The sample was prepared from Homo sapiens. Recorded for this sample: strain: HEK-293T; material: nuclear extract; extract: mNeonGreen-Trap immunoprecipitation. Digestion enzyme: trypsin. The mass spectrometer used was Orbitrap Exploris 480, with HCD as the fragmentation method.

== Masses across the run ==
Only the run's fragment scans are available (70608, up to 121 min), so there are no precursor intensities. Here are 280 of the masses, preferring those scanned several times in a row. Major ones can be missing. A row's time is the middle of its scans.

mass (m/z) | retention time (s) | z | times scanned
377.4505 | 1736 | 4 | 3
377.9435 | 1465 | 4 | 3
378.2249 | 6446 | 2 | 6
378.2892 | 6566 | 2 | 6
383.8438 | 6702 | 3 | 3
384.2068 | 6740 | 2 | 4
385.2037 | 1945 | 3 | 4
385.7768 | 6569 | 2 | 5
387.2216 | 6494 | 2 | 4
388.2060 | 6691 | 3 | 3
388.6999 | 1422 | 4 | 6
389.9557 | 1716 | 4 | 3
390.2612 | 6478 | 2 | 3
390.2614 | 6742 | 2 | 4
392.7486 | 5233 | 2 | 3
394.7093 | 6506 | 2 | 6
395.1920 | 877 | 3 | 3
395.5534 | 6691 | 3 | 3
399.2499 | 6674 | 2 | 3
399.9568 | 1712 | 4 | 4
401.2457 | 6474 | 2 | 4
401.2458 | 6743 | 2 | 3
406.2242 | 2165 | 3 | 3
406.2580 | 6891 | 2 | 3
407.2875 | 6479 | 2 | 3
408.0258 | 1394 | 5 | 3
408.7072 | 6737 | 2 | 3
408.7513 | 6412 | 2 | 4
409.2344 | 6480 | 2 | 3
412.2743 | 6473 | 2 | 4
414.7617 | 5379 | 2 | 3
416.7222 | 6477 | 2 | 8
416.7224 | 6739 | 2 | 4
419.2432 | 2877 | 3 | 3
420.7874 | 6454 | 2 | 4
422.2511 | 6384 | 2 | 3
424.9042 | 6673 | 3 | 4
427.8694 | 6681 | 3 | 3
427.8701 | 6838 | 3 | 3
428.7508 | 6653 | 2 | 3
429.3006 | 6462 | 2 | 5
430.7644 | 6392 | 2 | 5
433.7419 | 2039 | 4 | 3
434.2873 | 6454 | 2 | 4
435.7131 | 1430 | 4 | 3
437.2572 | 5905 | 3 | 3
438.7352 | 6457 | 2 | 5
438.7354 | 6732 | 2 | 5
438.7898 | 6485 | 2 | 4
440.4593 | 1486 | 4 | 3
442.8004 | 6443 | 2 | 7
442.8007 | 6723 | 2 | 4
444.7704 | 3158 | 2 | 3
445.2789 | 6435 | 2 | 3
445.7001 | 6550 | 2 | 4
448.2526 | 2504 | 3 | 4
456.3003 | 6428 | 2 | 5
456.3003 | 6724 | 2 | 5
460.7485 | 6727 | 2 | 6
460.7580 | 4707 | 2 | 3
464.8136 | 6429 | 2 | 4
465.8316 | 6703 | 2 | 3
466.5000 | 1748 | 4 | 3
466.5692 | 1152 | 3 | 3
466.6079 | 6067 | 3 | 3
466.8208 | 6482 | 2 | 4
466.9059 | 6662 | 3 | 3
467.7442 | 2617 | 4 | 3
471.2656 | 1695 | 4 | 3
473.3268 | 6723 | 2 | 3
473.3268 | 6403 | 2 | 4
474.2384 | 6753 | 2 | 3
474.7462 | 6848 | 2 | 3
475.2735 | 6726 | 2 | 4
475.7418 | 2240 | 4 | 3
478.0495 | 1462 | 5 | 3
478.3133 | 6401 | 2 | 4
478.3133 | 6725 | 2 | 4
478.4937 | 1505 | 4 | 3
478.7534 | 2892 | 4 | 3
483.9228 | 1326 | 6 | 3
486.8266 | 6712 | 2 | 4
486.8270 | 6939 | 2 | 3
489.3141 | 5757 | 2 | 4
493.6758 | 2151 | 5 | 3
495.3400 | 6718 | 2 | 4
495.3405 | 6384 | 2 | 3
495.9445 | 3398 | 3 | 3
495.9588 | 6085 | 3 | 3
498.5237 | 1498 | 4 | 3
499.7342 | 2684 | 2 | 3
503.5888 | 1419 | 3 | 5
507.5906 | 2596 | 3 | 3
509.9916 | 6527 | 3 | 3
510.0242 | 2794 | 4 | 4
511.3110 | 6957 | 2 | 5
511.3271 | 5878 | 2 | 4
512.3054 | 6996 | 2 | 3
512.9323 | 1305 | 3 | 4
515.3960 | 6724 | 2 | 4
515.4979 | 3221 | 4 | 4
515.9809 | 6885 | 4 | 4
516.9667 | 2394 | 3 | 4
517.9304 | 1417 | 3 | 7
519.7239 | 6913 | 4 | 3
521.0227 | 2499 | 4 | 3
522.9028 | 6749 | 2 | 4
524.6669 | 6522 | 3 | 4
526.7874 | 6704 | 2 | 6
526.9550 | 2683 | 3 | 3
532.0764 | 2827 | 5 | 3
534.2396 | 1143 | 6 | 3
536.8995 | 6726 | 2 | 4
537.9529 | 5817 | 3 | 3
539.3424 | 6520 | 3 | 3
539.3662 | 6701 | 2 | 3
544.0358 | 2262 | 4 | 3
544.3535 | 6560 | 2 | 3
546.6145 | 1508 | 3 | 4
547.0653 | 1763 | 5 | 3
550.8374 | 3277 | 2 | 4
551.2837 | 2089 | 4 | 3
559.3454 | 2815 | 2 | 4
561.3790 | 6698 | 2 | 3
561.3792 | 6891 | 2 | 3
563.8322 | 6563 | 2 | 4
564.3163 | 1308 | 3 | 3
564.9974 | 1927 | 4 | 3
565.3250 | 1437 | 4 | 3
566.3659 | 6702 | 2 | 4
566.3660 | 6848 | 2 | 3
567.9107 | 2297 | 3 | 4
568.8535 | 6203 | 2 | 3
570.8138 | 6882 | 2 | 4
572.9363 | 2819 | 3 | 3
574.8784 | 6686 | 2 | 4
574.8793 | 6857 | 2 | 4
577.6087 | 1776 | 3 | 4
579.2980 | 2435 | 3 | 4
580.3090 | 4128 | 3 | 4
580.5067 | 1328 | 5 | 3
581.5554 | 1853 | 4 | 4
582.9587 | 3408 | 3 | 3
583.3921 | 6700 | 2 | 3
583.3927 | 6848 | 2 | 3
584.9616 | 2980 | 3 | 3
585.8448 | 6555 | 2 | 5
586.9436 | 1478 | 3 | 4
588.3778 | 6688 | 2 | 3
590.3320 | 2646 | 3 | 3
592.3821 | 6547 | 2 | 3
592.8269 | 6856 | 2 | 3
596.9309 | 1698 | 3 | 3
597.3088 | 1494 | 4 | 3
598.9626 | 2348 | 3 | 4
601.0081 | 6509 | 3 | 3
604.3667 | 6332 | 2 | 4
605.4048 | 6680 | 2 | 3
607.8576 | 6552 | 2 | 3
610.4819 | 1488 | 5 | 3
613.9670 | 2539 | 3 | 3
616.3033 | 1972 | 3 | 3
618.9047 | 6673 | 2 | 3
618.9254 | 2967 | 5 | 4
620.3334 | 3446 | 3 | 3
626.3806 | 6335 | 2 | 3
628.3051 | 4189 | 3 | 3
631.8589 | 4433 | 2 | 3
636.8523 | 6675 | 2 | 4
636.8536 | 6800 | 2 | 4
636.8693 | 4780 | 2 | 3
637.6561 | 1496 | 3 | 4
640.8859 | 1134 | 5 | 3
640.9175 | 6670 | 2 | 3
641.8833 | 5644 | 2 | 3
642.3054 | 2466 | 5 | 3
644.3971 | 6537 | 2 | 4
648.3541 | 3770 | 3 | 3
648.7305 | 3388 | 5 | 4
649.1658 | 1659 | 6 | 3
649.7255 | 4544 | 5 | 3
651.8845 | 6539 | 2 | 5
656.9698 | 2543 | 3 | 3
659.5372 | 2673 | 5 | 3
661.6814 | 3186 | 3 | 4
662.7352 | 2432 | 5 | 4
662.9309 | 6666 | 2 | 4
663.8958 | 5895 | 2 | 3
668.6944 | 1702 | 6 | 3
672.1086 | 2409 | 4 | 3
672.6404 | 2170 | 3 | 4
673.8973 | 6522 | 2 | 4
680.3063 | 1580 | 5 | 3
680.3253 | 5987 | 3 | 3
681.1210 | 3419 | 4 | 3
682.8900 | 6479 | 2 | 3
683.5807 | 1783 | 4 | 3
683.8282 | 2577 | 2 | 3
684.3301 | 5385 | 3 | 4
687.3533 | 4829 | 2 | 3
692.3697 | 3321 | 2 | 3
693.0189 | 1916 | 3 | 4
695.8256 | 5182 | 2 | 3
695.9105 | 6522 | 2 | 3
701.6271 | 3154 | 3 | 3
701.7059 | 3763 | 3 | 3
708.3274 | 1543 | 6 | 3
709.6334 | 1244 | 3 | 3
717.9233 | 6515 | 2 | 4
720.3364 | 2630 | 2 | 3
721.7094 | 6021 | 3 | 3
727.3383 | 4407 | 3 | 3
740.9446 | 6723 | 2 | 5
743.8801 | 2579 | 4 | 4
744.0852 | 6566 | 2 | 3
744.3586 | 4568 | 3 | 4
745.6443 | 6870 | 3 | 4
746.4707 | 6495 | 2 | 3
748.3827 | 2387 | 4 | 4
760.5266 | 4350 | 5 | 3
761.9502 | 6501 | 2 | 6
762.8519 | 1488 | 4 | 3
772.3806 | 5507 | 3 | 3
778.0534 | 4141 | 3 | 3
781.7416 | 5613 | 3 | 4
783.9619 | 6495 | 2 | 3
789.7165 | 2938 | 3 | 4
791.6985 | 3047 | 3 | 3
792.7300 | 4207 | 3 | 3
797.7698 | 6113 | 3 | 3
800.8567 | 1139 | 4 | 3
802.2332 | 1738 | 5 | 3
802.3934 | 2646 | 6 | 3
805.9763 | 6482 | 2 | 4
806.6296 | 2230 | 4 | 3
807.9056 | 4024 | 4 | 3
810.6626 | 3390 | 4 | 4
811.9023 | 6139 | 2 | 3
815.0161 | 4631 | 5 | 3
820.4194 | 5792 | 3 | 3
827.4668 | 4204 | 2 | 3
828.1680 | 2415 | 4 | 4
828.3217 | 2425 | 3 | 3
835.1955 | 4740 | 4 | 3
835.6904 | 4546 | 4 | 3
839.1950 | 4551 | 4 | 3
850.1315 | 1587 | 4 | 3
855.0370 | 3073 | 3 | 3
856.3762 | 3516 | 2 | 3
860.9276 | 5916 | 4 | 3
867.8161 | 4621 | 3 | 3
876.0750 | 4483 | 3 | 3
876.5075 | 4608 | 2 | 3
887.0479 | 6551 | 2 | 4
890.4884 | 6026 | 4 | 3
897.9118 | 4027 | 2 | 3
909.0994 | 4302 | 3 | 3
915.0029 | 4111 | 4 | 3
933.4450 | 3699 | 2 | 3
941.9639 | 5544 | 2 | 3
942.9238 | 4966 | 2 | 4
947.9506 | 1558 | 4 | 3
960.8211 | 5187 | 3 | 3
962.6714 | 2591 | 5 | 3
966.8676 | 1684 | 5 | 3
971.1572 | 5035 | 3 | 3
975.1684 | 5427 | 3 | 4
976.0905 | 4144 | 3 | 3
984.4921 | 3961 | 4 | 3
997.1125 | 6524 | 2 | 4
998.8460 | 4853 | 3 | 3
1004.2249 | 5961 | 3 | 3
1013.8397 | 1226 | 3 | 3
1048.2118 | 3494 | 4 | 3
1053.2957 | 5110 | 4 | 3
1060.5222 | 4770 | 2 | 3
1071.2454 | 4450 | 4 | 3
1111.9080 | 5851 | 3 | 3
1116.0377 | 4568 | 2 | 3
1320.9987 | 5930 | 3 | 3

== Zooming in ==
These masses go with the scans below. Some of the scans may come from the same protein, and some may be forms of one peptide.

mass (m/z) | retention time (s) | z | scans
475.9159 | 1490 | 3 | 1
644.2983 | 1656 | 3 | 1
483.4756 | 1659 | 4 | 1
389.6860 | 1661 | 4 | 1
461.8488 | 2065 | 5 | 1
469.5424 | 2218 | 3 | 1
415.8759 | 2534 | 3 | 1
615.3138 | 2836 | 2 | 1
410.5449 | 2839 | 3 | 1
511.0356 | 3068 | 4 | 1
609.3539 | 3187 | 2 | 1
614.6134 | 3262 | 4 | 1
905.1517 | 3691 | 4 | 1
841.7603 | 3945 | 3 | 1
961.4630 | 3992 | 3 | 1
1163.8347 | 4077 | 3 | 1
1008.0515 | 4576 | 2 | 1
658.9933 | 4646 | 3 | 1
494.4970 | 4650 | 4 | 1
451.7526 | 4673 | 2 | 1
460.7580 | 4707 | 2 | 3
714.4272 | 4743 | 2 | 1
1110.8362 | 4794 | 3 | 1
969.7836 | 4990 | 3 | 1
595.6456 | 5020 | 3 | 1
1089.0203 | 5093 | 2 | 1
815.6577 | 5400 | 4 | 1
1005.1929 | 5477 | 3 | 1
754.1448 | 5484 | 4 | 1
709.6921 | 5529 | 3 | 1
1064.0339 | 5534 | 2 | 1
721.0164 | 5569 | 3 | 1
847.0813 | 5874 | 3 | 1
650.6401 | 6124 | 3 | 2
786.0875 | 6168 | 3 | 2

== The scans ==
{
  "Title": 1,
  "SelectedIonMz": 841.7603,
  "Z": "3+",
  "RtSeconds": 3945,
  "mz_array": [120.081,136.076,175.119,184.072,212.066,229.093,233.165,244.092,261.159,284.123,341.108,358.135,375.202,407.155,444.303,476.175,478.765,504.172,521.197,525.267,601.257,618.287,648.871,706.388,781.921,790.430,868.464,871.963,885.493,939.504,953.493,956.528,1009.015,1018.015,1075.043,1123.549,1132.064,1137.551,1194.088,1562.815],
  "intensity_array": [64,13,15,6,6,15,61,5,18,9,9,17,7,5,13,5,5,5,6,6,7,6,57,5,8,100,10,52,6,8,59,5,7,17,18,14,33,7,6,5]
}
Rank 1: FINNEYYPADLQVAPTQDLRR
Certainty: confident
Other candidates: none
Source protein: Small subunit processome component 20 homolog (UTP20, O75691)
Fragment matches: 175.12 y1, 444.30 y3, 885.49 y7, 956.53 y8, 478.77 y8++, 648.87 y11++, 706.39 y12++, 790.43 y14++, 871.96 y15++, 953.49 y16++, 1018.02 y17++, 1075.04 y18++, 1132.06 y19++, 261.16 b2, 375.20 b3, 618.29 b5, 868.46 y7-NH3, 939.50 y8-NH3, 1562.82 y14-NH3, 781.92 y14-NH3++, 1009.02 y17-H2O++, 1123.55 y19-NH3++, 601.26 b5-NH3, 233.17 a2, 229.09 NN internal, 244.09 NE internal, 284.12 PAD internal, 358.14 NNE internal, 407.16 NEY internal, 521.20 NNEY internal, 525.27 PADLQ internal, 120.08 Imm-F, 136.08 Imm-Y

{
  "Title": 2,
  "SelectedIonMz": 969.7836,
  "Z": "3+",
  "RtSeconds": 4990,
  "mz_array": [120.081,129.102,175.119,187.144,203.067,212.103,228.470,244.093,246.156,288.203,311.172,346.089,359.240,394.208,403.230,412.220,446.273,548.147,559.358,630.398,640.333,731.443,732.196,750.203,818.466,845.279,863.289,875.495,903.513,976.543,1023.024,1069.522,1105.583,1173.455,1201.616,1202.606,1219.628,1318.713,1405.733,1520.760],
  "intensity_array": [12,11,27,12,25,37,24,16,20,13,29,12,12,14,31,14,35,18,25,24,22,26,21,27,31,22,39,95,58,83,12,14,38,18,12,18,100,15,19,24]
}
Rank 1: SDSDDDDLPNVTLDSVNETGSTALSIAR
Certainty: confident
Other candidates: none
Source protein: Krueppel-like factor 12 (KLF12, Q9Y4X4)
Fragment matches: 175.12 y1, 246.16 y2, 359.24 y3, 446.27 y4, 559.36 y5, 630.40 y6, 731.44 y7, 818.47 y8, 875.50 y9, 976.54 y10, 1105.58 y11, 1219.63 y12, 1318.71 y13, 1405.73 y14, 1520.76 y15, 1023.02 y20++, 203.07 b2, 750.20 b7, 863.29 b8, 1173.46 b11, 1201.62 y12-H2O, 1202.61 y12-NH3, 732.20 b7-H2O, 845.28 b8-H2O, 212.10 PN internal, 244.09 NE internal, 311.17 PNV internal, 346.09 DDD internal, 412.22 PNVT internal, 640.33 PNVTLD internal

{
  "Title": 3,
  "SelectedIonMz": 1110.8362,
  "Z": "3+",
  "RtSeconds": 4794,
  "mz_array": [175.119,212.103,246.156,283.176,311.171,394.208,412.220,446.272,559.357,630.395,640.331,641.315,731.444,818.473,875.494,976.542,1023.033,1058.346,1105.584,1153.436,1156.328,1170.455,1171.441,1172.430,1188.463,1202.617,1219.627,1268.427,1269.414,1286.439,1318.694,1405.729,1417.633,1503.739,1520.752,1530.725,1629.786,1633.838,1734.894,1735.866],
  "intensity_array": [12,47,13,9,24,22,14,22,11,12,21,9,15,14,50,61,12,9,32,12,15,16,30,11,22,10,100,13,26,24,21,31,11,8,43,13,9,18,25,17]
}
Rank 1: QSKS[Phospho]DSDDDDLPNVTLDSVNETGSTALSIAR
Certainty: unlikely
Other candidates: QS[Phospho]KSDSDDDDLPNVTLDSVNETGSTALSIAR (unlikely); QSKSDS[Phospho]DDDDLPNVTLDSVNETGSTALSIAR (unlikely)
Source protein: Krueppel-like factor 12 (KLF12, Q9Y4X4)
Fragment matches (best match): 175.12 y1, 246.16 y2, 446.27 y4, 559.36 y5, 630.40 y6, 731.44 y7, 818.47 y8, 875.49 y9, 976.54 y10, 1105.58 y11, 1219.63 y12, 1318.69 y13, 1405.73 y14, 1520.75 y15, 1633.84 y16, 1734.89 y17, 1023.03 y20++, 1286.44 b11, 1503.74 y15-NH3, 1156.33 b10-NH3, 1188.46 b11-H3PO4, 1268.43 b11-H2O, 1269.41 b11-NH3, 212.10 PN internal, 311.17 PNV internal, 412.22 PNVT internal, 640.33 PNVTLD internal

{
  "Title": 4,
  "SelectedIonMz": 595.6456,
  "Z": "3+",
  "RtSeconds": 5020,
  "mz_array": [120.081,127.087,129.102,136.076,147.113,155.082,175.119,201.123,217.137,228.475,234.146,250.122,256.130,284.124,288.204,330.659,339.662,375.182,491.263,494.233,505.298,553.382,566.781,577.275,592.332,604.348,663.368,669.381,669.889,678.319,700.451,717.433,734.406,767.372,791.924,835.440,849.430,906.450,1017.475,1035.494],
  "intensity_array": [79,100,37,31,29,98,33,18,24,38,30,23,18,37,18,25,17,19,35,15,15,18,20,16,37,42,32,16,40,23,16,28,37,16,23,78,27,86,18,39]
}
Rank 1: HENITTAATEIIGAICK
Certainty: probable
Other candidates: none
Source protein: Small subunit processome component 20 homolog (UTP20, O75691)
Fragment matches: 147.11 y1, 250.12 y2, 491.26 y5, 604.35 y6, 717.43 y7, 494.23 b4, 767.37 b7, 129.10 y1-H2O, 577.28 b5-H2O, 678.32 b6-H2O, 339.66 b6-H2O++, 375.18 b7-H2O++

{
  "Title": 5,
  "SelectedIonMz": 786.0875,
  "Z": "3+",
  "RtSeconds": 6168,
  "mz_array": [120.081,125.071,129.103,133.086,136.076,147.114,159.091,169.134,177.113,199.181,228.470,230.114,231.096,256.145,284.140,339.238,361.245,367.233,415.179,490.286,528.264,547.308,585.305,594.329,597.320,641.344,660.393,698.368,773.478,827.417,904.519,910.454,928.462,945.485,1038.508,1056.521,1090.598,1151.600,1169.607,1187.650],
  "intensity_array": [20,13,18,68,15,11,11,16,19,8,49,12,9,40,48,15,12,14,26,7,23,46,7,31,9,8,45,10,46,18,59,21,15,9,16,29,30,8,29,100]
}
Rank 1: LGPVTETETQLPWMLIGETLK
Certainty: confident
Other candidates: none
Source protein: Small subunit processome component 20 homolog (UTP20, O75691)
Fragment matches: 147.11 y1, 361.25 y3, 490.29 y4, 547.31 y5, 660.39 y6, 773.48 y7, 904.52 y8, 1090.60 y9, 1187.65 y10, 594.33 y10++, 367.23 b4, 597.32 b6, 698.37 b7, 827.42 b8, 928.46 b9, 1056.52 b10, 1169.61 b11, 129.10 y1-H2O, 910.45 b9-H2O, 1038.51 b10-H2O, 1151.60 b11-H2O, 339.24 a4, 230.11 TQ internal, 231.10 TE internal, 256.15 PW-CO internal, 284.14 PW internal, 415.18 PWM internal, 528.26 LPWM internal, 641.34 PWMLI internal, 159.09 Imm-W

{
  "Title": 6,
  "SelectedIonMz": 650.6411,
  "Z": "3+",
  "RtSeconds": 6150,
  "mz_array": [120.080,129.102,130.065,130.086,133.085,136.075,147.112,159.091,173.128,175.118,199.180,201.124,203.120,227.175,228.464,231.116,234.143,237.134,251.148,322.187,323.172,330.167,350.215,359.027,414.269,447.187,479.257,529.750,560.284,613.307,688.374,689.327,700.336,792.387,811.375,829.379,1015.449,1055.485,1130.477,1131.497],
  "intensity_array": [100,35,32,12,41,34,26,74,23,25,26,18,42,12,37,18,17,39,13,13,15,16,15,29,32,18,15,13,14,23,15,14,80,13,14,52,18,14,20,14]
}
Rank 1: MVTDIFLDWESYQFR
Certainty: confident
Other candidates: none
Source protein: Small subunit processome component 20 homolog (UTP20, O75691)
Fragment matches: 175.12 y1, 322.19 y2, 613.31 y4, 700.34 y5, 829.38 y6, 1015.45 y7, 1130.48 y8, 231.12 b2, 447.19 b4, 811.38 y6-H2O, 689.33 b6-H2O, 203.12 a2, 173.13 VT-CO internal, 201.12 VT internal, 330.17 TDI internal, 120.08 Imm-F, 136.08 Imm-Y, 159.09 Imm-W

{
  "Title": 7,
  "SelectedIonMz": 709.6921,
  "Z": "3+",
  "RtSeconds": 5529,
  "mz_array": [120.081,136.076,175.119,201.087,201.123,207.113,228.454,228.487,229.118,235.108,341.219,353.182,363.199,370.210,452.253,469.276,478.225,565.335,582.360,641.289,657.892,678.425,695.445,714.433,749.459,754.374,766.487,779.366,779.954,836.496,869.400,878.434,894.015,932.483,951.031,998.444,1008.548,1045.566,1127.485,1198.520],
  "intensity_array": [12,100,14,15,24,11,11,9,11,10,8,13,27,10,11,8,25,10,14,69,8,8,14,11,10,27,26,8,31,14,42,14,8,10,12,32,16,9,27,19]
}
Rank 1: QLQVLLAYAEEDIYDTSR
Certainty: confident
Other candidates: none
Source protein: Small subunit processome component 20 homolog (UTP20, O75691)
Fragment matches: 175.12 y1, 363.20 y3, 478.23 y4, 641.29 y5, 754.37 y6, 869.40 y7, 998.44 y8, 1127.49 y9, 1198.52 y10, 370.21 b3, 469.28 b4, 582.36 b5, 695.45 b6, 766.49 b7, 353.18 b3-NH3, 452.25 b4-NH3, 565.34 b5-NH3, 678.43 b6-NH3, 749.46 b7-NH3, 201.09 AE internal, 201.12 DI-CO internal, 207.11 AY-CO internal, 229.12 DI internal, 235.11 AY internal, 341.22 LQV internal, 136.08 Imm-Y

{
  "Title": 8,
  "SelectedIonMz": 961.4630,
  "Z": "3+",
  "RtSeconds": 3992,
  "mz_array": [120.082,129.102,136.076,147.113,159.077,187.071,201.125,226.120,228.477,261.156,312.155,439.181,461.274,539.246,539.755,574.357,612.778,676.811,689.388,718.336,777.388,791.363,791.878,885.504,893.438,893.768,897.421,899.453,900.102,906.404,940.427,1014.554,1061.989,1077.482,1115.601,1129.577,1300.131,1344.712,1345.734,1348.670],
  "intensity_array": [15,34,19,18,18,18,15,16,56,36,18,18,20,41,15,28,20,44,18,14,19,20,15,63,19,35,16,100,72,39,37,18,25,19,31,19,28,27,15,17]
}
Rank 1: GEPPEDSLSVDHFQTQTEPVDLSINK
Certainty: probable
Other candidates: none
Source protein: Krueppel-like factor 12 (KLF12, Q9Y4X4)
Fragment matches: 147.11 y1, 261.16 y2, 461.27 y4, 574.36 y5, 689.39 y6, 885.50 y8, 1014.55 y9, 1115.60 y10, 1344.71 y12, 1129.58 y20++, 1300.13 y23++, 1348.67 y24++, 187.07 b2, 129.10 y1-H2O, 159.08 a2, 312.16 PVD internal, 439.18 PPED internal, 120.08 Imm-F

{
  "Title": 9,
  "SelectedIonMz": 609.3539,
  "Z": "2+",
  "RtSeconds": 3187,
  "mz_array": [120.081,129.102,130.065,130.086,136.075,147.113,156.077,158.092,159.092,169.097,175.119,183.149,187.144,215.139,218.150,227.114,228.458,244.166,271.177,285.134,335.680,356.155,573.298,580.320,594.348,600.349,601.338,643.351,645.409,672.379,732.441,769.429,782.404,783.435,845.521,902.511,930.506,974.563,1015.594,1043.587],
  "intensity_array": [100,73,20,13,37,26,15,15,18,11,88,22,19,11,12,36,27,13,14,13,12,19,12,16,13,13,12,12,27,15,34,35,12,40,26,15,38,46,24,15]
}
Rank 1: SRELSPLFLR
Certainty: confident
Other candidates: none
Source protein: Small subunit processome component 20 homolog (UTP20, O75691)
Fragment matches: 175.12 y1, 645.41 y5, 732.44 y6, 845.52 y7, 974.56 y8, 573.30 b5, 335.68 b6++, 783.44 b7, 930.51 b8, 1043.59 b9, 158.09 y1-NH3, 271.18 y2-NH3, 227.11 b2-NH3, 356.16 b3-NH3, 902.51 a8, 1015.59 a9, 600.35 precursor-H2O++, 120.08 Imm-F

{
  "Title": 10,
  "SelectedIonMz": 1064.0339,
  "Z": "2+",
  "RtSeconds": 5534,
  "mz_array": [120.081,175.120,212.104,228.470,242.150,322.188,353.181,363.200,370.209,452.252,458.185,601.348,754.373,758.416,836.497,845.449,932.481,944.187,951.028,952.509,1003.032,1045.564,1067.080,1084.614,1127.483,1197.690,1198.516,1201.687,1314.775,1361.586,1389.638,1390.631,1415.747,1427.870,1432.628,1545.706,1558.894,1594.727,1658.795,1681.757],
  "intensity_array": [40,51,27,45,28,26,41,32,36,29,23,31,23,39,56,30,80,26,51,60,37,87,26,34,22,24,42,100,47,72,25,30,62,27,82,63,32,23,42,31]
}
Same neutral mass as scan 7, in a different charge state and at about the same time. Recurring here: that scan's b3, y1, y3, y6, y9 and y10.
Rank 1: QLQVLLAYAEEDIYDTSR
Certainty: confident
Other candidates: none
Source protein: Small subunit processome component 20 homolog (UTP20, O75691)
Fragment matches: 175.12 y1, 363.20 y3, 754.37 y6, 1127.48 y9, 1198.52 y10, 1361.59 y11, 1432.63 y12, 1545.71 y13, 1658.80 y14, 242.15 b2, 370.21 b3, 353.18 b3-NH3, 452.25 b4-NH3

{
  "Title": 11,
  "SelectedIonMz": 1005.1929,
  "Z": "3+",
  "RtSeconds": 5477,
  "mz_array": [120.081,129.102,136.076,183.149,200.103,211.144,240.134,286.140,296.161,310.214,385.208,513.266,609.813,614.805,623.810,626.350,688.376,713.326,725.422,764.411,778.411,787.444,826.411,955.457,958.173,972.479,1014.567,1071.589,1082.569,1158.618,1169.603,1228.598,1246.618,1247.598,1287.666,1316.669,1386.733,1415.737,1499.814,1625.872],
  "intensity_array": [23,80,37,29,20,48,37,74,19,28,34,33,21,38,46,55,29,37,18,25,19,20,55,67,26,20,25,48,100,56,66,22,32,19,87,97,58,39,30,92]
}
Rank 1: AAPPTAGSMAIEKYPLVFSPQMVGFYIK
Certainty: possible
Other candidates: none
Source protein: Small subunit processome component 20 homolog (UTP20, O75691), if the peptide is right
Fragment matches: 1082.57 y9, 1169.60 y10, 1316.67 y11, 1415.74 y12, 1625.87 y14, 240.13 b3, 129.10 y1-H2O, 296.16 PPT internal, 310.21 PLV internal, 120.08 Imm-F, 136.08 Imm-Y

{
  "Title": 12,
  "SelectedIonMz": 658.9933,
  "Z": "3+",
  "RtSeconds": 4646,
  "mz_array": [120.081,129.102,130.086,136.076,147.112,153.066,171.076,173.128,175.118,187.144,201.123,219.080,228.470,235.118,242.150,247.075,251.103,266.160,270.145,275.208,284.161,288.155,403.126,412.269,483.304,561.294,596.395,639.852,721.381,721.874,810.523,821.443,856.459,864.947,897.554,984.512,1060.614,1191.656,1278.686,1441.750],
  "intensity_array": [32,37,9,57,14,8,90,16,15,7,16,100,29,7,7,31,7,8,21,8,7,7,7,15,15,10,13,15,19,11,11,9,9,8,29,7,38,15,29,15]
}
Rank 1: DMSSIYSMYSTLLAHKK
Certainty: confident
Other candidates: none
Source protein: Small subunit processome component 20 homolog (UTP20, O75691)
Fragment matches: 147.11 y1, 275.21 y2, 412.27 y3, 483.30 y4, 596.40 y5, 810.52 y7, 897.55 y8, 1060.61 y9, 1191.66 y10, 1278.69 y11, 639.85 y11++, 1441.75 y12, 721.38 y12++, 821.44 y14++, 864.95 y15++, 247.08 b2, 129.10 y1-H2O, 130.09 y1-NH3, 403.13 b4-H2O, 219.08 a2, 173.13 SI-CO internal, 201.12 SI internal, 251.10 YS internal, 266.16 HK internal, 270.15 SSI-H2O internal, 288.16 SSI internal, 136.08 Imm-Y

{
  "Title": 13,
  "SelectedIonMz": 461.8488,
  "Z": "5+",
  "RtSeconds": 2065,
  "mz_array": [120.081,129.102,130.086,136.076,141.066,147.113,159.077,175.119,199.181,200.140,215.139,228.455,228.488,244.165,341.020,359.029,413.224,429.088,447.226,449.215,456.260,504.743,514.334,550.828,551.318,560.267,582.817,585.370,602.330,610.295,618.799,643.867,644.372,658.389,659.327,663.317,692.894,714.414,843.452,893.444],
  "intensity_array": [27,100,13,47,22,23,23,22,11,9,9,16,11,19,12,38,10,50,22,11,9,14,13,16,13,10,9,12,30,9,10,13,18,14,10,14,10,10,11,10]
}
Rank 1: GEGRPPEKPSSNLLEEAAAKPK
Certainty: probable
Other candidates: none
Source protein: [F-actin]-monooxygenase MICAL3 (MICAL3, Q7RTP6)
Fragment matches: 147.11 y1, 244.17 y2, 514.33 y5, 585.37 y6, 714.41 y7, 843.45 y8, 618.80 b12++, 129.10 y1-H2O, 130.09 y1-NH3, 413.22 y8-H2O++, 610.30 b12-NH3++, 159.08 a2

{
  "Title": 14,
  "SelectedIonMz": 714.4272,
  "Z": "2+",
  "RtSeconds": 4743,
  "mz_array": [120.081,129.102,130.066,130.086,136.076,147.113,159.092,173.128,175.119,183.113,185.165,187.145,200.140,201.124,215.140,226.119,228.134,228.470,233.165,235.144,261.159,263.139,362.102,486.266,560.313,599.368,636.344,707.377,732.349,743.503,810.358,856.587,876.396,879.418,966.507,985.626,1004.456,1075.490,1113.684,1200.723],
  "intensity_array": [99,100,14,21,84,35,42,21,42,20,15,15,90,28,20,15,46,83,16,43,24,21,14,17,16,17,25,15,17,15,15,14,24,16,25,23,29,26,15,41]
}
Rank 1: NLSQEIIELLKK
Certainty: confident
Other candidates: none
Source protein: Small subunit processome component 20 homolog (UTP20, O75691)
Fragment matches: 147.11 y1, 743.50 y6, 856.59 y7, 985.63 y8, 1113.68 y9, 1200.72 y10, 228.13 b2, 129.10 y1-H2O, 130.09 y1-NH3, 200.14 a2

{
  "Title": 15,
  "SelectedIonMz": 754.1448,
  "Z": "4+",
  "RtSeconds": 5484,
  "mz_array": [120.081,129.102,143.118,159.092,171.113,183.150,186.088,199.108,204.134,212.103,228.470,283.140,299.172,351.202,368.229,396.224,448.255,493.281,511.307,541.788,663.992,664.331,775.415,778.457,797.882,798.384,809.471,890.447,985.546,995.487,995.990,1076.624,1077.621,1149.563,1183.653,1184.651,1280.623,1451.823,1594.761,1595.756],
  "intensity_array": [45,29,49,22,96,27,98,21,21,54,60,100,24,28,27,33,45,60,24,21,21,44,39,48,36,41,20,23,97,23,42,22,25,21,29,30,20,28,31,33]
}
Rank 1: AAPPTAGSMAIEKYPLVFSPQMVGFYIK
Certainty: possible
Other candidates: none
Source protein: Small subunit processome component 20 homolog (UTP20, O75691), if the peptide is right
Fragment matches: 541.79 y9++, 129.10 y1-H2O, 120.08 Imm-F
Likely interfering peptide: ANIPWKVPGLPTPIENMILR (3+), giving 186.09 b2, 299.17 b3, 396.22 b4, 775.42 y6, 809.47 b7, 985.55 y8, 1076.62 b10, 1183.65 y10

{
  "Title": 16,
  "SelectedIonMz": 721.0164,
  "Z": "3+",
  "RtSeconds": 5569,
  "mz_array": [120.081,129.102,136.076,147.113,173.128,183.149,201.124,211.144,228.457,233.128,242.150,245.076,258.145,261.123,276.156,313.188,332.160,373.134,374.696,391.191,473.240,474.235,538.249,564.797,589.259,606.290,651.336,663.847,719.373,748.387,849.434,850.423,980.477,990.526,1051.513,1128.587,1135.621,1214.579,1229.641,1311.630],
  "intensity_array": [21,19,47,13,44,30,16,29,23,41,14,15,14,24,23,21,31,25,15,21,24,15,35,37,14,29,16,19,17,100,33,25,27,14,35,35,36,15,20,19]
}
Rank 1: SLQNYIMPYAMTPIFDEK
Certainty: confident
Other candidates: none
Source protein: Small subunit processome component 20 homolog (UTP20, O75691)
Fragment matches: 147.11 y1, 276.16 y2, 538.25 y4, 651.34 y5, 748.39 y6, 374.70 y6++, 849.43 y7, 980.48 y8, 1051.51 y9, 1214.58 y10, 1311.63 y11, 201.12 b2, 606.29 b5, 719.37 b6, 129.10 y1-H2O, 258.15 y2-H2O, 589.26 b5-NH3, 173.13 a2, 183.15 PI-CO internal, 211.14 PI internal, 233.13 PY-CO internal, 242.15 LQ internal, 245.08 DE internal, 261.12 PY internal, 332.16 PYA internal, 473.24 PIFD internal, 120.08 Imm-F, 136.08 Imm-Y

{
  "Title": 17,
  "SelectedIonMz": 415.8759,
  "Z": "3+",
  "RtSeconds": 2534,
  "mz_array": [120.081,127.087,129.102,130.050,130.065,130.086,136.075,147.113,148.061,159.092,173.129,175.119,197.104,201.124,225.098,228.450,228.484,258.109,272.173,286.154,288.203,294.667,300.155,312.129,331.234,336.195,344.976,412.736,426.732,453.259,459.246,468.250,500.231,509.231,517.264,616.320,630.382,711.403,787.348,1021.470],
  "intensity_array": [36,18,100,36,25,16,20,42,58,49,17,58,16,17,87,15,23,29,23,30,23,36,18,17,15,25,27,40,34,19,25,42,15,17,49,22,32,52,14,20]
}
Rank 1: SHSLKDLAM[Oxidation]VE
Certainty: probable
Other candidates: none
Source protein: Small subunit processome component 20 homolog (UTP20, O75691)
Fragment matches: 148.06 y1, 225.10 b2, 312.13 b3, 426.73 b8++, 130.05 y1-H2O, 197.10 a2

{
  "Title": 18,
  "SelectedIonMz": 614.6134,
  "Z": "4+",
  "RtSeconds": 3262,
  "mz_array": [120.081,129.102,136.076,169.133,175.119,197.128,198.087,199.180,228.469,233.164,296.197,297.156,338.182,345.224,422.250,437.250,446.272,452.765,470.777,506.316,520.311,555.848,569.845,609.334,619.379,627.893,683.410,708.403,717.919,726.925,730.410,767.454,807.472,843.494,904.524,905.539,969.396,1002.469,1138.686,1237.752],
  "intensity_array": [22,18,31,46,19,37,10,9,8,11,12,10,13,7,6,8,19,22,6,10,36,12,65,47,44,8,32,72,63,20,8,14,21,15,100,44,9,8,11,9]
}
Rank 1: LSHVHRIPVVVQSVPVVYTAVR
Certainty: confident
Other candidates: none
Source protein: Krueppel-like factor 12 (KLF12, Q9Y4X4)
Fragment matches: 175.12 y1, 345.22 y3, 446.27 y4, 609.33 y5, 708.40 y6, 807.47 y7, 904.52 y8, 452.77 y8++, 338.18 b3, 437.25 b4, 730.41 b6, 843.49 b7, 422.25 b7++, 470.78 b8++, 520.31 b9++, 1138.69 b10, 569.85 b10++, 1237.75 b11, 619.38 b11++, 683.41 b12++, 726.93 b13++, 717.92 b13-H2O++, 767.45 b14-H2O++, 169.13 PV-CO internal, 197.13 PV internal, 296.20 PVV internal, 506.32 VHRI internal, 136.08 Imm-Y

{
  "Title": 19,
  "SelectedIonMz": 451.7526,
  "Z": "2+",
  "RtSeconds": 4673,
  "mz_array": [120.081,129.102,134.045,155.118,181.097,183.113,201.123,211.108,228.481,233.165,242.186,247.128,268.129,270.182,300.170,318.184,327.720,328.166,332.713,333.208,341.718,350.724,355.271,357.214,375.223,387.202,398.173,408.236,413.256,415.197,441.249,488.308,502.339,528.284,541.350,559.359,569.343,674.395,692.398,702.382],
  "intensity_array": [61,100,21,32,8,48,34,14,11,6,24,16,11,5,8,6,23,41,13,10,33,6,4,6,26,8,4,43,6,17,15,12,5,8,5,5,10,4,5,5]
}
Rank 1: D[Dehydrated]IGFIKLD
Certainty: probable
Other candidates: none
Source protein: Small ribosomal subunit protein uS14 (RPS29, P62273)
Fragment matches: 134.05 y1, 247.13 y2, 375.22 y3, 488.31 y4, 692.40 y6, 211.11 b2, 268.13 b3, 415.20 b4, 528.28 b5, 357.21 y3-H2O, 183.11 a2, 387.20 a4, 355.27 IKL internal, 502.34 FIKL internal, 120.08 Imm-F

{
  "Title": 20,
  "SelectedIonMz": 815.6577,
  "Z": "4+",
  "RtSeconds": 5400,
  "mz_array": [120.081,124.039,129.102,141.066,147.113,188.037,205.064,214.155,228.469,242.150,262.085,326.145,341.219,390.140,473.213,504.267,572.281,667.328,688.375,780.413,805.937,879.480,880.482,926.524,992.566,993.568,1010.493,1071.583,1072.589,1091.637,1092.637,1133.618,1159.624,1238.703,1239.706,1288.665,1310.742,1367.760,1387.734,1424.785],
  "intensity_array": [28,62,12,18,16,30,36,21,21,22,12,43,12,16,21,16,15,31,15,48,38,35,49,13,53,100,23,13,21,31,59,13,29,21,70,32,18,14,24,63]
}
Rank 1: STVSYISKEHFGTFFECLQESLLDLHTK
Certainty: possible
Other candidates: none
Source protein: Small subunit processome component 20 homolog (UTP20, O75691), if the peptide is right
Fragment matches: 147.11 y1, 926.52 y8, 129.10 y1-H2O, 120.08 Imm-F
Likely interfering peptide: GM[Oxidation]GGAFVLVLYDEIK (2+), giving 205.06 b2, 262.09 b3, 504.27 y4, 667.33 y5, 780.41 y6, 879.48 y7, 992.57 y8, 1091.64 y9, 1238.70 y10

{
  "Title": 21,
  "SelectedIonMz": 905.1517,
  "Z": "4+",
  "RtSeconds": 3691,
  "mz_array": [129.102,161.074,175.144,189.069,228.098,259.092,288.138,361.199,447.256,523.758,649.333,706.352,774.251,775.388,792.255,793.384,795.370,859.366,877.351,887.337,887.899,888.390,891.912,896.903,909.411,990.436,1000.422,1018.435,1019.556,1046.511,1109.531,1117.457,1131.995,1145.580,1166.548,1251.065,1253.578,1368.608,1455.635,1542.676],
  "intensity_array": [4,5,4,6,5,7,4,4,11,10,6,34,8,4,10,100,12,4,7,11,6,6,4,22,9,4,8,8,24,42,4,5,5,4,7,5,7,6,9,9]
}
Rank 1: GMVAEEIEEEPAAGDDEELEEEAVPQDESSQKK
Certainty: possible
Other candidates: none
Source protein: Small subunit processome component 20 homolog (UTP20, O75691), if the peptide is right
Fragment matches: 1046.51 y9, 523.76 y9++, 1145.58 y10, 1251.07 y23++, 189.07 b2, 288.14 b3, 129.10 y1-H2O, 161.07 a2, 259.09 EE internal

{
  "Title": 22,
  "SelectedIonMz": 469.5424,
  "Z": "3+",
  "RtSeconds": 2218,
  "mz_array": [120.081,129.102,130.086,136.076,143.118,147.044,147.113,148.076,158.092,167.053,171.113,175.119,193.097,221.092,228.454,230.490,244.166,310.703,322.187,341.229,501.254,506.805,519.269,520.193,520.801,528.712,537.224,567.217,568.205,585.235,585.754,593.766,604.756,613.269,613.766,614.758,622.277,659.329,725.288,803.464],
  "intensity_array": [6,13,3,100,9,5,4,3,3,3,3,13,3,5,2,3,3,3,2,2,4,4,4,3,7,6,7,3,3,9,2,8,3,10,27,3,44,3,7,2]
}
Rank 1: YGLNM[Oxidation]CRQCFR
Certainty: confident
Other candidates: none
Source protein: Small ribosomal subunit protein uS14 (RPS29, P62273)
Fragment matches: 175.12 y1, 322.19 y2, 537.22 y8++, 593.77 y9++, 622.28 y10++, 221.09 b2, 158.09 y1-NH3, 528.71 y8-NH3++, 613.77 y10-NH3++, 193.10 a2, 143.12 GL-CO internal, 171.11 GL internal, 120.08 Imm-F, 136.08 Imm-Y

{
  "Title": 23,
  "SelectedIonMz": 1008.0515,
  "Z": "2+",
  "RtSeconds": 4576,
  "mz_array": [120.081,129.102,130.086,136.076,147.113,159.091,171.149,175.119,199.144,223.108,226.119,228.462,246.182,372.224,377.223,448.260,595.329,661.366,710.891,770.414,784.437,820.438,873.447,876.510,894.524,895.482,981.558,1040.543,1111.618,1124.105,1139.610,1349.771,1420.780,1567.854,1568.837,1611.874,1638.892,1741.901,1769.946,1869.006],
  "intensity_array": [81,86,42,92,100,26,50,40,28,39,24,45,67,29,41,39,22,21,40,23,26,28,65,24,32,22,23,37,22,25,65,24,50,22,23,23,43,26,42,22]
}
Rank 1: VVNDEEVVRVPLAFAMVK
Certainty: probable
Other candidates: none
Source protein: Small subunit processome component 20 homolog (UTP20, O75691)
Fragment matches: 147.11 y1, 246.18 y2, 377.22 y3, 448.26 y4, 595.33 y5, 876.51 y8, 199.14 b2, 1040.54 b9, 1139.61 b10, 1420.78 b13, 710.89 b13++, 1567.85 b14, 784.44 b14++, 1638.89 b15, 1769.95 b16, 1869.01 b17, 129.10 y1-H2O, 130.09 y1-NH3, 171.15 a2, 1111.62 a10, 120.08 Imm-F

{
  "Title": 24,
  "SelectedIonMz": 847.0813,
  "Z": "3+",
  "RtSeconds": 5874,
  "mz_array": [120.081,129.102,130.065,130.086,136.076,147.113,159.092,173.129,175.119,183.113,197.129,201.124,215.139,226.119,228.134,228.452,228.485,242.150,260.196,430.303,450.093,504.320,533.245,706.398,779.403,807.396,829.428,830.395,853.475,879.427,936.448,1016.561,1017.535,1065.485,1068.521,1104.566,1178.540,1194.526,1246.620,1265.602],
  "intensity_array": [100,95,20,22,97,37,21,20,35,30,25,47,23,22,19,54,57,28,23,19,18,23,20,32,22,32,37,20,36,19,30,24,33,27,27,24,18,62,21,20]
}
Rank 1: IDRTASYEEEVETYFFEGLLK
Certainty: confident
Other candidates: none
Source protein: Small subunit processome component 20 homolog (UTP20, O75691)
Fragment matches: 147.11 y1, 260.20 y2, 430.30 y4, 853.48 y7, 1246.62 y10, 807.40 b7, 936.45 b8, 1065.49 b9, 533.25 b9++, 1194.53 b10, 129.10 y1-H2O, 130.09 y1-NH3, 201.12 a2, 779.40 a7, 120.08 Imm-F, 136.08 Imm-Y

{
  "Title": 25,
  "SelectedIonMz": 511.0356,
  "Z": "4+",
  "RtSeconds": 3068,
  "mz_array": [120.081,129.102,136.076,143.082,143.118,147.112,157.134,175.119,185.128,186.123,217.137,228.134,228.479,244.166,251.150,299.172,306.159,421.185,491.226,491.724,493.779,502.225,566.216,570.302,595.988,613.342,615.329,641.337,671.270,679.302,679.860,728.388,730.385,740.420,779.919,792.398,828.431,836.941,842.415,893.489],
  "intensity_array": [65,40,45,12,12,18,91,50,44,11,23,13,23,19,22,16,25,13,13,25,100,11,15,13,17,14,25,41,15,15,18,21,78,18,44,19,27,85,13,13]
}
Rank 1: LAALNVTEKDYREIIHR
Certainty: confident
Other candidates: none
Source protein: Small subunit processome component 20 homolog (UTP20, O75691)
Fragment matches: 175.12 y1, 493.78 y7++, 679.86 y10++, 730.39 y11++, 779.92 y12++, 836.94 y13++, 893.49 y14++, 595.99 y14+++, 185.13 b2, 828.43 y13-NH3++, 157.13 a2, 143.08 AA internal, 228.13 LN internal, 251.15 IH internal, 299.17 ALN internal, 136.08 Imm-Y

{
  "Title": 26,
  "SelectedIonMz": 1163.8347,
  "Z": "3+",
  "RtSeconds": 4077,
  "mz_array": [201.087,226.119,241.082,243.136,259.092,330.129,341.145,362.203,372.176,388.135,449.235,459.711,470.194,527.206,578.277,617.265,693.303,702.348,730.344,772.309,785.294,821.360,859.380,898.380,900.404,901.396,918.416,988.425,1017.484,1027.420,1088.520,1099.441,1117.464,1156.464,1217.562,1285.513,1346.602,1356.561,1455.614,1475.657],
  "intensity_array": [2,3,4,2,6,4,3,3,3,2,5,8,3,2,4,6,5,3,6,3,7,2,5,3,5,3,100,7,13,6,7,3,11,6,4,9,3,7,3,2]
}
Rank 1: GMVAEEIEEEPAAGDDEELEEEAVPQDESSQK
Certainty: confident
Other candidates: none
Source protein: Small subunit processome component 20 homolog (UTP20, O75691)
Fragment matches: 362.20 y3, 449.24 y4, 578.28 y5, 693.30 y6, 821.36 y7, 918.42 y8, 459.71 y8++, 1017.48 y9, 1088.52 y10, 1217.56 y11, 1346.60 y12, 1475.66 y13, 617.27 b6, 730.34 b7, 859.38 b8, 988.43 b9, 1117.46 b10, 900.40 y8-H2O, 901.40 y8-NH3, 702.35 a7, 201.09 AE internal, 226.12 PQ internal, 241.08 EE-H2O internal, 243.14 EI internal, 259.09 EE internal, 330.13 AEE internal, 341.15 PQD internal, 372.18 EEI internal, 388.14 EEE internal, 527.21 PAAGDD internal

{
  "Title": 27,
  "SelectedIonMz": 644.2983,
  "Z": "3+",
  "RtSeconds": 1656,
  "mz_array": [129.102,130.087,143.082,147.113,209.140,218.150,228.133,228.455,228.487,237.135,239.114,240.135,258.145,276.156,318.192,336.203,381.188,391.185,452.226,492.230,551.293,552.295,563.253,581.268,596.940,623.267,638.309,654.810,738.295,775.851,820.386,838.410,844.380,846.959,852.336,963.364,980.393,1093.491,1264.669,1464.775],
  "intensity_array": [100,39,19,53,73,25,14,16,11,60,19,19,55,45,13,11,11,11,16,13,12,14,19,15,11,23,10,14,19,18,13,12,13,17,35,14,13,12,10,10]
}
Rank 1: AATHAEKELQNDMTDEK
Certainty: confident
Other candidates: none
Source protein: Small subunit processome component 20 homolog (UTP20, O75691)
Fragment matches: 147.11 y1, 276.16 y2, 391.19 y3, 492.23 y4, 623.27 y5, 738.30 y6, 852.34 y7, 980.39 y8, 1093.49 y9, 775.85 y13++, 844.38 y14++, 596.94 y15+++, 143.08 b2, 381.19 b4, 452.23 b5, 581.27 b6, 838.41 b8, 654.81 b12++, 129.10 y1-H2O, 130.09 y1-NH3, 258.15 y2-H2O, 963.36 y8-NH3, 563.25 b6-H2O, 820.39 b8-H2O, 239.11 TH internal

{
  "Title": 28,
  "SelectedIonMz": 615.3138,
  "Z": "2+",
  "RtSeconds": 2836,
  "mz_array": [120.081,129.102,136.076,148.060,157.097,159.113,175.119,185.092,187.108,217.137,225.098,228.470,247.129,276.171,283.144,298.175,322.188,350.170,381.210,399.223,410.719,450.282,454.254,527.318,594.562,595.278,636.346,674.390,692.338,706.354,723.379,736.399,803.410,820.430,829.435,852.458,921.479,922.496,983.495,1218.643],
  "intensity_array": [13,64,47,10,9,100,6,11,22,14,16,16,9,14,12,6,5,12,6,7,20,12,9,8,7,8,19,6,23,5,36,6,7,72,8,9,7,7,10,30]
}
Rank 1: SHSLKDLAMVE
Certainty: probable
Other candidates: none
Source protein: Small subunit processome component 20 homolog (UTP20, O75691)
Fragment matches: 148.06 y1, 247.13 y2, 225.10 b2, 852.46 b8, 983.50 b9
Likely interfering peptide: SVYFKPSLTPSGEFRK (3+), giving 187.11 b2, 350.17 b3, 450.28 y3, 636.35 y5, 723.38 y6, 820.43 y7, 921.48 y8, 1218.64 y11

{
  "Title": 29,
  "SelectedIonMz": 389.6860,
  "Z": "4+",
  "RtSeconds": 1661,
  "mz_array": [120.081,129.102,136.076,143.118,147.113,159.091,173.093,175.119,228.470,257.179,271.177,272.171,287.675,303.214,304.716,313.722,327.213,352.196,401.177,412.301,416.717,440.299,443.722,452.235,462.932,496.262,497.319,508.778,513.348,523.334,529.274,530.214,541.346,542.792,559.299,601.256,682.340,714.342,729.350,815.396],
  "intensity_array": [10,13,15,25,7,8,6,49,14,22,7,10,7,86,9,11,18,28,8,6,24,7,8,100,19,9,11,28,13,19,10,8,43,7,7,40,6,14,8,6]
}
Rank 1: M[Oxidation]GHQQLYWSHPR
Certainty: probable
Other candidates: none
Source protein: Small ribosomal subunit protein uS14 (RPS29, P62273)
Fragment matches: 175.12 y1, 272.17 y2, 496.26 y4, 682.34 y5, 136.08 Imm-Y, 159.09 Imm-W

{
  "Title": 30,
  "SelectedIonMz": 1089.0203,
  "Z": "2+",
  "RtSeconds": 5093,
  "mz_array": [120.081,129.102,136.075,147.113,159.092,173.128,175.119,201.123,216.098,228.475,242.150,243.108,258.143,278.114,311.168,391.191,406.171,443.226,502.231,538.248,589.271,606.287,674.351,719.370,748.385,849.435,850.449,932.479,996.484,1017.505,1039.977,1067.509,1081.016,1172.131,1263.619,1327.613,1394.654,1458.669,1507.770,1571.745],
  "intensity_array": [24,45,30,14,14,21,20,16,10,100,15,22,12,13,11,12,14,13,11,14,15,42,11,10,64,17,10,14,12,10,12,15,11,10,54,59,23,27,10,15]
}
Against scan 16, the neutral mass is about 16.00 Da heavier. Shared peaks include that scan's b2, b5, b6, y1, y4, y6 and y7. Moved by the same mass: that scan's y9 to 1067.51, y11 to 1327.61.
Rank 1: SLQNYIMPYAM[Oxidation]TPIFDEK
Certainty: confident
Other candidates: none
Source protein: Small subunit processome component 20 homolog (UTP20, O75691)
Fragment matches: 147.11 y1, 538.25 y4, 748.39 y6, 849.44 y7, 1067.51 y9, 1327.61 y11, 1458.67 y12, 1571.75 y13, 201.12 b2, 443.23 b4, 606.29 b5, 719.37 b6, 129.10 y1-H2O, 258.14 y2-H2O, 1263.62 y11-CH4SO, 311.17 b3-H2O, 173.13 a2, 242.15 LQ internal, 243.11 QN internal, 278.11 NY internal, 406.17 QNY internal, 120.08 Imm-F, 136.08 Imm-Y

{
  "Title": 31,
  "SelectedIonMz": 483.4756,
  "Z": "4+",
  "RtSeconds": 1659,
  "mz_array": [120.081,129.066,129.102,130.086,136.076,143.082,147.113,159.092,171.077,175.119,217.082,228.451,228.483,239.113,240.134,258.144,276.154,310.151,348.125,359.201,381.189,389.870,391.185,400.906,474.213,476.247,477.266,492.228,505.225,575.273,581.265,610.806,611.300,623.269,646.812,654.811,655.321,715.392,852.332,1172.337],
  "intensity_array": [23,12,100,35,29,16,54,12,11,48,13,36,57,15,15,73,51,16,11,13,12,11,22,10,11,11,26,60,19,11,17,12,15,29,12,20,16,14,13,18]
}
Same neutral mass as scan 27, in a different charge state and at about the same time. Shared peaks include scan 27's b6, b12++, y1, y2, y3, y4, y5 and y7.
Rank 1: AATHAEKELQNDMTDEK
Certainty: confident
Other candidates: none
Source protein: Small subunit processome component 20 homolog (UTP20, O75691)
Fragment matches: 147.11 y1, 276.15 y2, 391.19 y3, 492.23 y4, 623.27 y5, 852.33 y7, 143.08 b2, 381.19 b4, 581.27 b6, 476.25 b9++, 654.81 b12++, 129.10 y1-H2O, 130.09 y1-NH3, 258.14 y2-H2O, 474.21 y4-H2O, 217.08 TD internal, 239.11 TH internal, 310.15 ATH internal

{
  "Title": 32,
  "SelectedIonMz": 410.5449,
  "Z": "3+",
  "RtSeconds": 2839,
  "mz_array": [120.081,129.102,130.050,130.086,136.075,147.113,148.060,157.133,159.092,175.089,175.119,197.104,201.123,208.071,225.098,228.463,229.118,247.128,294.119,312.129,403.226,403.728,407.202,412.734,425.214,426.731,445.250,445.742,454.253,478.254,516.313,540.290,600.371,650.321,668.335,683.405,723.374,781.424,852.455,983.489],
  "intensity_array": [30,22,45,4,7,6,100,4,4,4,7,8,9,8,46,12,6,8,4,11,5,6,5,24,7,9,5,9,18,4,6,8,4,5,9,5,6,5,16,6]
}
Same neutral mass as scan 28, in a different charge state and at about the same time. Shared peaks include scan 28's b2, b8, b9, y1 and y2.
Rank 1: SHSLKDLAMVE
Certainty: confident
Other candidates: none
Source protein: Small subunit processome component 20 homolog (UTP20, O75691)
Fragment matches: 148.06 y1, 247.13 y2, 225.10 b2, 312.13 b3, 425.21 b4, 668.34 b6, 781.42 b7, 852.46 b8, 426.73 b8++, 983.49 b9, 130.05 y1-H2O, 229.12 y2-H2O, 294.12 b3-H2O, 407.20 b4-H2O, 650.32 b6-H2O, 197.10 a2, 201.12 SL internal

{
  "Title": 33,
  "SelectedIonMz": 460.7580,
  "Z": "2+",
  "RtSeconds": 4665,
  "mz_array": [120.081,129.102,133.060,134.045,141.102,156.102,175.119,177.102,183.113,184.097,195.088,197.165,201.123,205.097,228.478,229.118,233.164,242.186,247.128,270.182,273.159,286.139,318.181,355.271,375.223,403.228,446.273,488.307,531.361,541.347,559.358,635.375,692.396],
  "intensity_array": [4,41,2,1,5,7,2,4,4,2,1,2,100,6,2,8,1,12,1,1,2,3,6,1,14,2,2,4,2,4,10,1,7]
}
Compared with scan 19, this peptide measures about 18.01 Da heavier. The peaks in common include scan 19's y1, y2, y3, y4 and y6. Shifted by that mass: that scan's b2 to 229.12, b3 to 286.14.
Rank 1: DIGFIKLD
Certainty: confident
Other candidates: none
Source protein: Small ribosomal subunit protein uS14 (RPS29, P62273)
Fragment matches: 134.05 y1, 247.13 y2, 375.22 y3, 488.31 y4, 635.38 y5, 692.40 y6, 229.12 b2, 286.14 b3, 201.12 a2, 177.10 GF-CO internal, 205.10 GF internal, 242.19 IK internal, 318.18 IGF internal, 355.27 IKL internal, 446.27 GFIK internal, 120.08 Imm-F

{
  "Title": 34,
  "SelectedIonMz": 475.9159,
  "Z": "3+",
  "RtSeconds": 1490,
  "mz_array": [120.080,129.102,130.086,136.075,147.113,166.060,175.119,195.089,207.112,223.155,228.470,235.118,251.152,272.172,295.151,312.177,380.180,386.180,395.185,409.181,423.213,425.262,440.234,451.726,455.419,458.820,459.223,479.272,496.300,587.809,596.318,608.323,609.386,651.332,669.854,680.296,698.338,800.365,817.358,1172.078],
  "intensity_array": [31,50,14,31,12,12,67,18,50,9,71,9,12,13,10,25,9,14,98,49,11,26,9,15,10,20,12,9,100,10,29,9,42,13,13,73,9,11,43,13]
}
Rank 1: SFSRSDHLALHR
Certainty: confident
Other candidates: none
Source protein: Krueppel-like factor 12 (KLF12, Q9Y4X4) (or a close relative)
Fragment matches: 175.12 y1, 312.18 y2, 425.26 y3, 496.30 y4, 609.39 y5, 596.32 y10++, 669.85 y11++, 680.30 b6, 817.36 b7, 409.18 b7++, 295.15 y2-NH3, 479.27 y4-NH3, 587.81 y10-NH3++, 207.11 a2, 223.16 HL-CO internal, 251.15 HL internal, 120.08 Imm-F

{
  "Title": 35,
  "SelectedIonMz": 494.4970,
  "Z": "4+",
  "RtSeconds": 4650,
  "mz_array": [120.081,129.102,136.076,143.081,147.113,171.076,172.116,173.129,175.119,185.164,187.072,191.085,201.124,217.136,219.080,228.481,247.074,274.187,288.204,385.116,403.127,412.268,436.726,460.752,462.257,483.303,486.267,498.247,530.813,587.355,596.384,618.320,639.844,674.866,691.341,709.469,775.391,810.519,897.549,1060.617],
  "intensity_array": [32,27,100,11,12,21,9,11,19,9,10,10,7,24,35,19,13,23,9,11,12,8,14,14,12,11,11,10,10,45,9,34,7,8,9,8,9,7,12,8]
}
The same neutral mass as scan 12, at another charge and at about the same time. Recurring here: that scan's y1, y3, y4, y5, y7, y8, y9 and y11++.
Rank 1: DMSSIYSMYSTLLAHKK
Certainty: confident
Other candidates: none
Source protein: Small subunit processome component 20 homolog (UTP20, O75691)
Fragment matches: 147.11 y1, 412.27 y3, 483.30 y4, 596.38 y5, 709.47 y6, 810.52 y7, 897.55 y8, 1060.62 y9, 530.81 y9++, 639.84 y11++, 247.07 b2, 129.10 y1-H2O, 403.13 b4-H2O, 219.08 a2, 136.08 Imm-Y

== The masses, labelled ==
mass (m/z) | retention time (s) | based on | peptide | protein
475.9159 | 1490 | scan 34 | SFSRSDHLALHR | KLF12 (or a close relative)
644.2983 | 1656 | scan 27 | AATHAEKELQNDMTDEK | UTP20
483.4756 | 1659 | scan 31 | AATHAEKELQNDMTDEK | UTP20
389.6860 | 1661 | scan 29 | M[Oxidation]GHQQLYWSHPR | RPS29
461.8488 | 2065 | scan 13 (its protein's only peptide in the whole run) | GEGRPPEKPSSNLLEEAAAKPK | MICAL3 (rests on one peptide)
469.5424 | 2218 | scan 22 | YGLNM[Oxidation]CRQCFR | RPS29
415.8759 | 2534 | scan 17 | SHSLKDLAM[Oxidation]VE | UTP20
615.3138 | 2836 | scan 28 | SHSLKDLAMVE | UTP20
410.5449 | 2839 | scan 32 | SHSLKDLAMVE | UTP20
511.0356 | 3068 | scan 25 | LAALNVTEKDYREIIHR | UTP20
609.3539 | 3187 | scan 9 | SRELSPLFLR | UTP20
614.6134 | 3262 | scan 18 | LSHVHRIPVVVQSVPVVYTAVR | KLF12
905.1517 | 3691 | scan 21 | GMVAEEIEEEPAAGDDEELEEEAVPQDESSQKK (uncertain) | UTP20, if the peptide is right
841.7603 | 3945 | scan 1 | FINNEYYPADLQVAPTQDLRR | UTP20
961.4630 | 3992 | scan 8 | GEPPEDSLSVDHFQTQTEPVDLSINK | KLF12
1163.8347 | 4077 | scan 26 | GMVAEEIEEEPAAGDDEELEEEAVPQDESSQK | UTP20
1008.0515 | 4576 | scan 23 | VVNDEEVVRVPLAFAMVK | UTP20
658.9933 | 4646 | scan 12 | DMSSIYSMYSTLLAHKK | UTP20
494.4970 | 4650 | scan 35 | DMSSIYSMYSTLLAHKK | UTP20
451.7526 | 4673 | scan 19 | D[Dehydrated]IGFIKLD | RPS29
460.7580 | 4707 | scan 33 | DIGFIKLD | RPS29
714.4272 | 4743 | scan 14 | NLSQEIIELLKK | UTP20
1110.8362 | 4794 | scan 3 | QSKS[Phospho]DSDDDDLPNVTLDSVNETGSTALSIAR (site uncertain) | KLF12
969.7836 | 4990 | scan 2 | SDSDDDDLPNVTLDSVNETGSTALSIAR | KLF12
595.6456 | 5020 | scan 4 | HENITTAATEIIGAICK | UTP20
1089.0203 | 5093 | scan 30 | SLQNYIMPYAM[Oxidation]TPIFDEK | UTP20
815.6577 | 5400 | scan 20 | STVSYISKEHFGTFFECLQESLLDLHTK (uncertain) | UTP20, if the peptide is right
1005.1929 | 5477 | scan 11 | AAPPTAGSMAIEKYPLVFSPQMVGFYIK (uncertain) | UTP20, if the peptide is right
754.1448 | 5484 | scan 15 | AAPPTAGSMAIEKYPLVFSPQMVGFYIK (uncertain) | UTP20, if the peptide is right
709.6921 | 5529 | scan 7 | QLQVLLAYAEEDIYDTSR | UTP20
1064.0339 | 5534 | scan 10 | QLQVLLAYAEEDIYDTSR | UTP20
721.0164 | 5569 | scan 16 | SLQNYIMPYAMTPIFDEK | UTP20
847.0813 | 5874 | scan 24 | IDRTASYEEEVETYFFEGLLK | UTP20
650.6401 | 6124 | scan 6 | MVTDIFLDWESYQFR | UTP20
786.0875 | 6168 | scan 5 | LGPVTETETQLPWMLIGETLK | UTP20

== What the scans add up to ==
- Scans 1, 4, 5, 6, 7, 9, 10, 12, 14, 16, 17, 23, 24, 25, 26, 27, 28, 30, 31, 32 and 35: 15 peptides of Small subunit processome component 20 homolog (UTP20, O75691). These scans cover residues 34-54, 166-182, 254-274, 766-782, 839-869, 873-904, 1158-1172, 1504-1520, 1608-1625, 1629-1645, 1812-1829, 2203-2220, 2691-2702 and 2775-2785 of its 2785 residues. Scans 11, 15, 20 and 21 may belong here too.
- Scans 2, 3, 8, 18 and 34: 5 peptides of Krueppel-like factor 12 (KLF12, Q9Y4X4). These scans cover residues 63-88, 180-201, 235-265 and 385-396 of its 402 residues. 1 of the peptides could also come from a close relative.
- Scans 19, 22, 29 and 33: 3 peptides of Small ribosomal subunit protein uS14 (RPS29, P62273). These scans cover residues 1-12, 34-44 and 49-56 of its 56 residues.